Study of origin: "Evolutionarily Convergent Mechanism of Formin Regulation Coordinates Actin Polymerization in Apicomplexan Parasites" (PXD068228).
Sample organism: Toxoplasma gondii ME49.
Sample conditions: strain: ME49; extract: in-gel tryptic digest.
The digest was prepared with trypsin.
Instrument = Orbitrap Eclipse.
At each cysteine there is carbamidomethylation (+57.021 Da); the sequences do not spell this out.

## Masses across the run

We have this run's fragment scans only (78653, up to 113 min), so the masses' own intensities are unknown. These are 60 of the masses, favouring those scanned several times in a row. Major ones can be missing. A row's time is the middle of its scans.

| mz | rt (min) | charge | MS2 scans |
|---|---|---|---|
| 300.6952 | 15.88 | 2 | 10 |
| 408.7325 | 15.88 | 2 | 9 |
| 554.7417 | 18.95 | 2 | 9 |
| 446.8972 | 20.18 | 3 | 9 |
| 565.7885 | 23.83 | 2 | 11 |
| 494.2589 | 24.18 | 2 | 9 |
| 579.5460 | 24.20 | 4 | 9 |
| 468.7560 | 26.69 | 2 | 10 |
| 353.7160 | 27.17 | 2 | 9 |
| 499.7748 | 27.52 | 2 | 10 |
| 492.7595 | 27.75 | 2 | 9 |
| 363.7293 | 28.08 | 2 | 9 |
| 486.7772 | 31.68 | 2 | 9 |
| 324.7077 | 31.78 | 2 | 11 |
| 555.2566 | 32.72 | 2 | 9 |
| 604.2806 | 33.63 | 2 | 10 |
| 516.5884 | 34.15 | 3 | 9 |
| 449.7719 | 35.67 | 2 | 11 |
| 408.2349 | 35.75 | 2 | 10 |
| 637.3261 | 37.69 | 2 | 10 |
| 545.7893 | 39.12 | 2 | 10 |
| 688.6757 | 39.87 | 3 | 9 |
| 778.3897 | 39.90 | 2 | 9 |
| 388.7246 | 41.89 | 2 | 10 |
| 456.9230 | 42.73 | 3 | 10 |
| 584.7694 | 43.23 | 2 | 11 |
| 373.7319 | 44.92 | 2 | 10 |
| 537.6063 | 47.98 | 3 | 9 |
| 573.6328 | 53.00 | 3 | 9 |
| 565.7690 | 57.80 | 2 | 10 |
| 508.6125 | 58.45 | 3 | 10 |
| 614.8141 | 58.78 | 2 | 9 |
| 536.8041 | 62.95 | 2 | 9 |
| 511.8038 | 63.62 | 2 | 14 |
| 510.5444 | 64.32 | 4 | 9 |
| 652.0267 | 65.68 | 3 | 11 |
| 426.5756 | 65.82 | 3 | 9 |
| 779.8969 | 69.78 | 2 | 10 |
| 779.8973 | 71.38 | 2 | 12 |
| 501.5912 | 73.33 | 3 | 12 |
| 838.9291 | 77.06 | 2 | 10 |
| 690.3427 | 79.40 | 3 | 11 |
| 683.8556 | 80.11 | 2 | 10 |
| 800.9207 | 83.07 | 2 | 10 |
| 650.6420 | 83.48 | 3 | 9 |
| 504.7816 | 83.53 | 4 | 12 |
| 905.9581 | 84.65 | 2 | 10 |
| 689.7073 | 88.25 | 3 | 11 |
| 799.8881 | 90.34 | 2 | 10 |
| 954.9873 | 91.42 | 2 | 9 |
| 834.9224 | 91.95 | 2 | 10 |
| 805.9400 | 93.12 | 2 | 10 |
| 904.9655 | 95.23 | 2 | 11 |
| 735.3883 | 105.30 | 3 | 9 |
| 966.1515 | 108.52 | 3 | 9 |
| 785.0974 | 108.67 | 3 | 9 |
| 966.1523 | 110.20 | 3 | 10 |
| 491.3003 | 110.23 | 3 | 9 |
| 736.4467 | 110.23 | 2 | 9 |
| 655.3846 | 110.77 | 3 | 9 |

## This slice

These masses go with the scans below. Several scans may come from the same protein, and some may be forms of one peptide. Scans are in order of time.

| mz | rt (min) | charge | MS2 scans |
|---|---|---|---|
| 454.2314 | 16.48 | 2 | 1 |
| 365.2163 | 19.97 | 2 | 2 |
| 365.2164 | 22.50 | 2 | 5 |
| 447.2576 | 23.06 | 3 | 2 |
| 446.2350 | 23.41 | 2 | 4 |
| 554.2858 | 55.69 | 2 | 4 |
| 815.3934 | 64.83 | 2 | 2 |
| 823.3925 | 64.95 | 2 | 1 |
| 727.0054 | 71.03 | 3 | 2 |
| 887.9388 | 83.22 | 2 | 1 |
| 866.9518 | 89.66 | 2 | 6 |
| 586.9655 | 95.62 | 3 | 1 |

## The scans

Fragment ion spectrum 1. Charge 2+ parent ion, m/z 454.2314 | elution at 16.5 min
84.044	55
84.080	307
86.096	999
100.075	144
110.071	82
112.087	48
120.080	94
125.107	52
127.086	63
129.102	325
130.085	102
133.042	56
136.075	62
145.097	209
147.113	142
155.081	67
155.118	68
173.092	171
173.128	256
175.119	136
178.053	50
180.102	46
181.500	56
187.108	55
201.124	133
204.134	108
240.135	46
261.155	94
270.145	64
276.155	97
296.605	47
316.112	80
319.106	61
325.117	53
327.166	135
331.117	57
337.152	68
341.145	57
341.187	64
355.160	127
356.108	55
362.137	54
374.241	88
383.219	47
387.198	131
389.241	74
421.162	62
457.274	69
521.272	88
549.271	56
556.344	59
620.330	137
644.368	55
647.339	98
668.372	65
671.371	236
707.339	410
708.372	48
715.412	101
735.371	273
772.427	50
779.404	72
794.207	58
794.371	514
Leading candidate: ATDVM(ox)LGGK, probability 95%
From: Adenosylhomocysteinase (TGME49_225050, S8F0L4)
Annotation: 84.080 -> K-NH3 immonium, 86.096 -> L/I immonium, 129.102 -> y1-H2O, 130.085 -> y1-NH3, 145.097 -> a2, 147.113 -> y1, 155.081 -> b2-H2O, 173.092 -> b2, 187.108 -> y2-NH3, 204.134 -> y2, 261.155 -> y3, 362.137 -> int DVM(ox), 374.241 -> y4, 457.274 -> y5-CH4SO, 521.272 -> y5, 556.344 -> y6-CH4SO, 671.371 -> y7-CH4SO, 735.371 -> y7
Likely also present: LSSACIEK, charge 2, m/z 454.23; its peaks: 201.124 -> b2, 276.155 -> y2, 389.241 -> y3, 549.271 -> y4, 707.339 -> y6, 794.371 -> y7

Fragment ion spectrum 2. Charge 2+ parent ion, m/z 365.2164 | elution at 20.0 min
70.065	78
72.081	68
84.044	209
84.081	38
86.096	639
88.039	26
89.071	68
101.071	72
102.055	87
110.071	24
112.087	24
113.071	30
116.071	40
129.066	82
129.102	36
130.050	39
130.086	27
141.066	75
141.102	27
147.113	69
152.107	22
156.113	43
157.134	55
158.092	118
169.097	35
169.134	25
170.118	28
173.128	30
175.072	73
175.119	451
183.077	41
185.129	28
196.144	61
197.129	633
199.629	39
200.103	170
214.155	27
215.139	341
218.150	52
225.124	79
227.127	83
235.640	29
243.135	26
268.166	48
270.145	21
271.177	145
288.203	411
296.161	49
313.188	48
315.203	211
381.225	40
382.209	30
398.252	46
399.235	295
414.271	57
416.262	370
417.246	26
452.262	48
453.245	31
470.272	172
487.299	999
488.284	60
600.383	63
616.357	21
Leading candidate: ALGAELR, probability 85%; or ELAAGLR, probability 10%
The fragments do not clearly separate these candidates.
From: Adenosylhomocysteinase (TGME49_225050, S8F0L4)
Annotation for the leading candidate: 84.044 -> E-H2O immonium, 86.096 -> L/I immonium, 102.055 -> E immonium, 112.087 -> R-NH3 immonium, 157.134 -> a2, 158.092 -> y1-NH3, 175.119 -> y1, 185.129 -> b2, 214.155 -> a3, 235.640 -> y4-H2O²⁺, 271.177 -> y2-NH3, 288.203 -> y2, 313.188 -> b4, 399.235 -> y3-H2O, 417.246 -> y3, 470.272 -> y4-H2O, 488.284 -> y4

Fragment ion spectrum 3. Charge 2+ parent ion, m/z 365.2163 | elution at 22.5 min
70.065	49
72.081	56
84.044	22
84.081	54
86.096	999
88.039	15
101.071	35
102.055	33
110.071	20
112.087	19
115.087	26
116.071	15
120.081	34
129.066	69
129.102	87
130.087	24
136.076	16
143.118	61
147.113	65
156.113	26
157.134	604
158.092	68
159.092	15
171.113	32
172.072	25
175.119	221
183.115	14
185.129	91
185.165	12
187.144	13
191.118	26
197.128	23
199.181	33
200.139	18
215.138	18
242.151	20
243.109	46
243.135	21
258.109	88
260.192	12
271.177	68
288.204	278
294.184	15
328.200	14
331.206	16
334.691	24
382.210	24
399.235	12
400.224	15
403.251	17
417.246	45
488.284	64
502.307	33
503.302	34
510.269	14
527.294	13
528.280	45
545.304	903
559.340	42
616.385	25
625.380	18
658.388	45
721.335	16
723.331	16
The same precursor as scan 2, but 2 min later. Shared peaks include that scan's b2, y1, y2, y3 and y4.
Leading candidate: ALGAELR, probability 99%
From: Adenosylhomocysteinase (TGME49_225050, S8F0L4)
Annotation: 84.044 -> E-H2O immonium, 86.096 -> L/I immonium, 101.071 -> int GA-CO, 102.055 -> E immonium, 112.087 -> R-NH3 immonium, 129.066 -> int GA, 143.118 -> int LG-CO, 157.134 -> a2, 158.092 -> y1-NH3, 171.113 -> int LG, 175.119 -> y1, 185.129 -> b2, 215.138 -> int EL-CO, 242.151 -> b3, 243.135 -> int EL, 258.109 -> int GAE, 271.177 -> y2-NH3, 288.204 -> y2, 399.235 -> y3-H2O, 400.224 -> y3-NH3, 417.246 -> y3, 488.284 -> y4, 527.294 -> y5-H2O, 528.280 -> y5-NH3, 545.304 -> y5, 658.388 -> y6

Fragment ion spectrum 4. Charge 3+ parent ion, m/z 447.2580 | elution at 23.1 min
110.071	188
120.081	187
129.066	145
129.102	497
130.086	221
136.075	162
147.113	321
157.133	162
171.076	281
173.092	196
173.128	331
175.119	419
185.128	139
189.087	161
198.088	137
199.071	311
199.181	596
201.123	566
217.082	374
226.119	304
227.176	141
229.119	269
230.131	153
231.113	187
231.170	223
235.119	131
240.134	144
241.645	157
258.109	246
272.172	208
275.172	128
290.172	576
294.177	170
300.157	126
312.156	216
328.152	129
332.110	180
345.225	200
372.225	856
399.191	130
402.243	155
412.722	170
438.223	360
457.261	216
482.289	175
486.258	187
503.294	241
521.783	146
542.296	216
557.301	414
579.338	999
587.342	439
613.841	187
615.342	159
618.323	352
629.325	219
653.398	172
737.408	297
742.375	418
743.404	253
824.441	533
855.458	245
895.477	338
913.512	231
Leading candidate: ILAEGLQKDPQK, probability 99%
From: Adenosylhomocysteinase (TGME49_225050, S8F0L4)
Annotation: 129.102 -> y1-H2O, 130.086 -> y1-NH3, 147.113 -> y1, 199.181 -> a2, 227.176 -> b2, 258.109 -> int AEG, 275.172 -> y2, 300.157 -> int EGL, 372.225 -> y3, 457.261 -> y8²⁺, 521.783 -> y9²⁺, 557.301 -> y10²⁺, 613.841 -> y11²⁺, 615.342 -> y5, 743.404 -> y6, 913.512 -> y8
Likely also present: TNDLASGTPHVAR, charge 3, m/z 446.90; its peaks: 175.119 -> y1, 345.225 -> y3, 579.338 -> y5, 737.408 -> y7, 824.441 -> y8, 895.477 -> y9

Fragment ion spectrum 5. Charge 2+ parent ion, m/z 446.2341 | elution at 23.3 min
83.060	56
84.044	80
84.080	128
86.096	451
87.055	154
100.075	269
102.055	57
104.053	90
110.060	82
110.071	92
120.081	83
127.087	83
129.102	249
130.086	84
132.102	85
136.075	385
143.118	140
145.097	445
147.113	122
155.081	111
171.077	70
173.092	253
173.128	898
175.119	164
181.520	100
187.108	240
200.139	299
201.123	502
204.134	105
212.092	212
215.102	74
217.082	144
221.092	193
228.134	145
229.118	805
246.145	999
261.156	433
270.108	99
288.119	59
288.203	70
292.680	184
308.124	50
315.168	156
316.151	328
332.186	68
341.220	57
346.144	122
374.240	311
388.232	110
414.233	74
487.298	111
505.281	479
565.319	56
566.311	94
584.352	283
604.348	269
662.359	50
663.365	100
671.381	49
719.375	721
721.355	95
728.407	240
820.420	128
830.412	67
Against scan 1, this peptide measures about 15.99 Da lighter. The peaks in common include scan 1's b2, y1, y2, y3 and y4. Moved by the same mass: that scan's y5 to 505.281, y7 to 719.375.
Leading candidate: ATDVMLGGK, probability 99%
From: Adenosylhomocysteinase (TGME49_225050, S8F0L4)
Annotation: 84.080 -> K-NH3 immonium, 86.096 -> L/I immonium, 104.053 -> M immonium, 129.102 -> y1-H2O, 130.086 -> y1-NH3, 145.097 -> a2, 147.113 -> y1, 155.081 -> b2-H2O, 173.092 -> b2, 187.108 -> y2-NH3, 204.134 -> y2, 228.134 -> int LGG, 261.156 -> y3, 270.108 -> b3-H2O, 288.119 -> b3, 316.151 -> int TDV, 346.144 -> int DVM, 374.240 -> y4, 505.281 -> y5, 604.348 -> y6, 719.375 -> y7, 820.420 -> y8

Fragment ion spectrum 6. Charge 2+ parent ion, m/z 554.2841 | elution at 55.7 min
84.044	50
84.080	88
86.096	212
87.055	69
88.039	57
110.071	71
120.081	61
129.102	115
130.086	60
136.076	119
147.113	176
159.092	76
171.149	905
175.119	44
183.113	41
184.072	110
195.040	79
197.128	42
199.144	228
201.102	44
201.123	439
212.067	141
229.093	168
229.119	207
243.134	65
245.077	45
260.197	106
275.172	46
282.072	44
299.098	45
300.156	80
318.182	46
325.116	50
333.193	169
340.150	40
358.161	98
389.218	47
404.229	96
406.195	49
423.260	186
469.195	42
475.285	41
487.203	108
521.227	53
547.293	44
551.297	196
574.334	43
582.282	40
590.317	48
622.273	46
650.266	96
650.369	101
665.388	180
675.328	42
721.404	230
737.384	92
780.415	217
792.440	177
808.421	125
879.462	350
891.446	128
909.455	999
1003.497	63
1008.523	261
Leading candidate: NNSAAVFAWK, probability 99%
From: Adenosylhomocysteinase (TGME49_225050, S8F0L4)
Annotation: 84.080 -> K-NH3 immonium, 87.055 -> a1, 120.081 -> F immonium, 129.102 -> y1-H2O, 130.086 -> y1-NH3, 147.113 -> y1, 159.092 -> W immonium, 212.067 -> b2-NH3, 229.093 -> b2, 299.098 -> b3-NH3, 318.182 -> int AVF, 333.193 -> y2, 389.218 -> int AAVF, 404.229 -> y3, 551.297 -> y4, 650.369 -> y5, 721.404 -> y6, 792.440 -> y7
Likely also present: DLAAFDTVQK, charge 2, m/z 554.29; its peaks: 229.119 -> b2, 275.172 -> y2, 300.156 -> b3, 475.285 -> y4, 590.317 -> y5, 737.384 -> y6, 808.421 -> y7, 879.462 -> y8

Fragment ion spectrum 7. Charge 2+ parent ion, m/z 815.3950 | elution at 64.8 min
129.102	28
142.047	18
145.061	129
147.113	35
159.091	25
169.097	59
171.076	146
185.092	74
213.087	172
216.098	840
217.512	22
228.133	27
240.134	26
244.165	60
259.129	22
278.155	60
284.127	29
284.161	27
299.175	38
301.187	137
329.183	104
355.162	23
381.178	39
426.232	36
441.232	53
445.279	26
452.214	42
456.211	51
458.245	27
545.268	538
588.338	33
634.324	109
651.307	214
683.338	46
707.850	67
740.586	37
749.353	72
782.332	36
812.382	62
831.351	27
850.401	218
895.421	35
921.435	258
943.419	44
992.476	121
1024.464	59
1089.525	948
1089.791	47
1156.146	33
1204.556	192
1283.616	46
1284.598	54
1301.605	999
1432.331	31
Leading candidate: SGALPDPAATDNLEMK, probability 99%
From: Adenosylhomocysteinase (TGME49_225050, S8F0L4)
Annotation: 129.102 -> y1-H2O, 145.061 -> b2, 147.113 -> y1, 169.097 -> int PA, 185.092 -> int PD-CO, 213.087 -> int PD, 216.098 -> b3, 228.133 -> int NL, 240.134 -> int PAA, 278.155 -> y2, 284.127 -> int DPA, 301.187 -> a4, 329.183 -> b4, 355.162 -> int DPAA, 381.178 -> int PDPA, 426.232 -> b5, 452.214 -> y8-H2O²⁺, 456.211 -> int PAATD, 545.268 -> y10²⁺, 634.324 -> y5, 651.307 -> y12²⁺, 707.850 -> y13²⁺, 749.353 -> y6, 850.401 -> y7, 921.435 -> y8, 992.476 -> y9, 1089.525 -> y10, 1204.556 -> y11, 1301.605 -> y12

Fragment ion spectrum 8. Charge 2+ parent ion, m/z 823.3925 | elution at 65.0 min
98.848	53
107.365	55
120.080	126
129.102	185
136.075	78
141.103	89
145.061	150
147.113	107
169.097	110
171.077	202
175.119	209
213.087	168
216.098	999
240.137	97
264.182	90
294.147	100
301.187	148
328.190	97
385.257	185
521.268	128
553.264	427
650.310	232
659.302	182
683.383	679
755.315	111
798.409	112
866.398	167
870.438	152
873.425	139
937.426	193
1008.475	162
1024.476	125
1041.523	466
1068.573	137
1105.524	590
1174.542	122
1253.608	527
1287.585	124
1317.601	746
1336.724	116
Against scan 7, this peptide measures about 16.00 Da heavier. Recurring here: scan 7's b2, b3 and y1. Moved by the same mass: that scan's y2 to 294.147, y5 to 650.310, y7 to 866.398, y8 to 937.426, y9 to 1008.475.
Leading candidate: SGALPDPAATDNLEM(ox)K, probability 99%
From: Adenosylhomocysteinase (TGME49_225050, S8F0L4)
Annotation: 129.102 -> y1-H2O, 141.103 -> int PA-CO, 145.061 -> b2, 147.113 -> y1, 169.097 -> int PA, 213.087 -> int PD, 216.098 -> b3, 294.147 -> y2, 521.268 -> y10-CH4SO²⁺, 553.264 -> y10²⁺, 650.310 -> y5, 659.302 -> y12²⁺, 866.398 -> y7, 937.426 -> y8, 1008.475 -> y9, 1041.523 -> y10-CH4SO, 1105.524 -> y10, 1253.608 -> y12-CH4SO, 1317.601 -> y12

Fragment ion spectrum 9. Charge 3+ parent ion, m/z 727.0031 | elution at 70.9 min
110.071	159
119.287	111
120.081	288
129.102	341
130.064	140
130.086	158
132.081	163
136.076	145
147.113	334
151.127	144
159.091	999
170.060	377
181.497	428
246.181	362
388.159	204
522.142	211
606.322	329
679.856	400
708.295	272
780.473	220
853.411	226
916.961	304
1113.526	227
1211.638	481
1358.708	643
Leading candidate: WCSCNIFSTQDHAAAAIVK, probability 90%
From: Adenosylhomocysteinase (TGME49_225050, S8F0L4)
Annotation: 110.071 -> H immonium, 120.081 -> F immonium, 129.102 -> y1-H2O, 130.086 -> y1-NH3, 147.113 -> y1, 159.091 -> W immonium, 246.181 -> y2, 522.142 -> int CSCN, 606.322 -> y12²⁺, 679.856 -> y13²⁺, 780.473 -> y8, 1211.638 -> y12, 1358.708 -> y13

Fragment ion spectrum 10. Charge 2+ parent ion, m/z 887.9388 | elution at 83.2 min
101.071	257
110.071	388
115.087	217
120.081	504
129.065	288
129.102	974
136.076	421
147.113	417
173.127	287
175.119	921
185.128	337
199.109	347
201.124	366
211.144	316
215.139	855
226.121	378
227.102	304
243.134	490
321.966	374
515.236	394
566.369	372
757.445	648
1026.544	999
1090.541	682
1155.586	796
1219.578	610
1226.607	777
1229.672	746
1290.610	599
Leading candidate: EIELAEGEM(ox)PGLMALR, probability 90%
From: Adenosylhomocysteinase (TGME49_225050, S8F0L4)
Annotation: 175.119 -> y1, 215.139 -> a2, 243.134 -> b2, 757.445 -> y7, 1026.544 -> y10-CH4SO, 1090.541 -> y10, 1155.586 -> y11-CH4SO, 1219.578 -> y11, 1290.610 -> y12

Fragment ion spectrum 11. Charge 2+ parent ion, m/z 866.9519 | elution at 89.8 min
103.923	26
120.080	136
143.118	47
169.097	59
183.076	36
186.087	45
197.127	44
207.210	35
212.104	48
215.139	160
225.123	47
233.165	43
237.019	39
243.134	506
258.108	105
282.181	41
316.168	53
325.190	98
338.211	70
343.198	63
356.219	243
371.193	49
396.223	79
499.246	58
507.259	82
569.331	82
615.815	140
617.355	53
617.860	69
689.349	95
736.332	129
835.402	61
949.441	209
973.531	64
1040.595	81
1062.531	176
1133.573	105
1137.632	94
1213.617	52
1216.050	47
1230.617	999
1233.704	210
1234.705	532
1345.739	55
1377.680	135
Leading candidate: ELLFPAINVNDCVTK, probability 99%
From: Adenosylhomocysteinase (TGME49_225050, S8F0L4)
Annotation: 120.080 -> F immonium, 169.097 -> int PA, 215.139 -> a2, 225.123 -> b2-H2O, 243.134 -> b2, 282.181 -> int PAI, 316.168 -> int FPA, 338.211 -> b3-H2O, 356.219 -> b3, 396.223 -> int PAIN, 507.259 -> y4, 615.815 -> y11²⁺, 689.349 -> y12²⁺, 736.332 -> y6, 835.402 -> y7, 949.441 -> y8, 1062.531 -> y9, 1133.573 -> y10, 1230.617 -> y11, 1377.680 -> y12

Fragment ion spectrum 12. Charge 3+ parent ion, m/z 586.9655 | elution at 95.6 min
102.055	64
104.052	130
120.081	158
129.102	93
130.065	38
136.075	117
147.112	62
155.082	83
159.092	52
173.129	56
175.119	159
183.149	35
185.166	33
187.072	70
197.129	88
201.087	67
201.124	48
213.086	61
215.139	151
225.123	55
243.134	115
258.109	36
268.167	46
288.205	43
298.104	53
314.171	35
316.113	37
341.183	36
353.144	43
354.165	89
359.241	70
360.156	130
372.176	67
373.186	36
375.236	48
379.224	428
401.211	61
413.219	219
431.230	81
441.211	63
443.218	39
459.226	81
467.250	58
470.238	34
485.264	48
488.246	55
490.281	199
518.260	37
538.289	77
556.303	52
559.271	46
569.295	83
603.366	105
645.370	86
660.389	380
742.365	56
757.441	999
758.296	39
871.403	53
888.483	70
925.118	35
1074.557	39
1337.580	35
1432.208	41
Against scan 10, this peptide measures about 15.99 Da lighter. The peaks in common include scan 10's b2, y1 and y7. Shifted by that mass: that scan's y10 to 1074.557.
Leading candidate: EIELAEGEMPGLMALR, probability 99%
From: Adenosylhomocysteinase (TGME49_225050, S8F0L4)
Annotation: 102.055 -> a1, 104.052 -> M immonium, 155.082 -> int PG, 175.119 -> y1, 187.072 -> int EG, 201.087 -> int AE, 215.139 -> a2, 225.123 -> b2-H2O, 243.134 -> b2, 258.109 -> int AEG, 268.167 -> int PGL, 288.205 -> y2, 298.104 -> int EGE-H2O, 314.171 -> int ELA, 316.113 -> int EGE, 354.165 -> b3-H2O, 359.241 -> y3, 372.176 -> b3, 379.224 -> y7²⁺, 443.218 -> int ELAE, 467.250 -> b4-H2O, 485.264 -> b4, 490.281 -> y4, 538.289 -> b5-H2O, 556.303 -> b5, 603.366 -> y5, 660.389 -> y6, 742.365 -> b7, 757.441 -> y7, 871.403 -> b8, 888.483 -> y8, 1074.557 -> y10

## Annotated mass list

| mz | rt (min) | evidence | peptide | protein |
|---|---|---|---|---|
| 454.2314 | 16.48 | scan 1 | ATDVM(ox)LGGK | Adenosylhomocysteinase (S8F0L4) |
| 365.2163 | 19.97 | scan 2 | ALGAELR | Adenosylhomocysteinase (S8F0L4) |
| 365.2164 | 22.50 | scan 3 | ALGAELR | Adenosylhomocysteinase (S8F0L4) |
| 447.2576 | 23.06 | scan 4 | ILAEGLQKDPQK | Adenosylhomocysteinase (S8F0L4) |
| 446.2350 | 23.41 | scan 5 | ATDVMLGGK | Adenosylhomocysteinase (S8F0L4) |
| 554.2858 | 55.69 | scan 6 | NNSAAVFAWK | Adenosylhomocysteinase (S8F0L4) |
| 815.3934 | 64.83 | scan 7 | SGALPDPAATDNLEMK | Adenosylhomocysteinase (S8F0L4) |
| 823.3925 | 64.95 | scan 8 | SGALPDPAATDNLEM(ox)K | Adenosylhomocysteinase (S8F0L4) |
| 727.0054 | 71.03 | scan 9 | WCSCNIFSTQDHAAAAIVK | Adenosylhomocysteinase (S8F0L4) |
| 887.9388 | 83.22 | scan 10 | EIELAEGEM(ox)PGLMALR | Adenosylhomocysteinase (S8F0L4) |
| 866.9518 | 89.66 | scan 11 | ELLFPAINVNDCVTK | Adenosylhomocysteinase (S8F0L4) |
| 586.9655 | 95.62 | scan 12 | EIELAEGEMPGLMALR | Adenosylhomocysteinase (S8F0L4) |

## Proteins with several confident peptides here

- Scans 1, 2, 3, 4, 5, 6, 7, 8, 9, 10, 11 and 12: 8 peptides of Adenosylhomocysteinase (TGME49_225050, S8F0L4). These scans cover residues 130-145, 178-213, 263-278, 283-294, 324-338 and 358-366 of its 588 residues.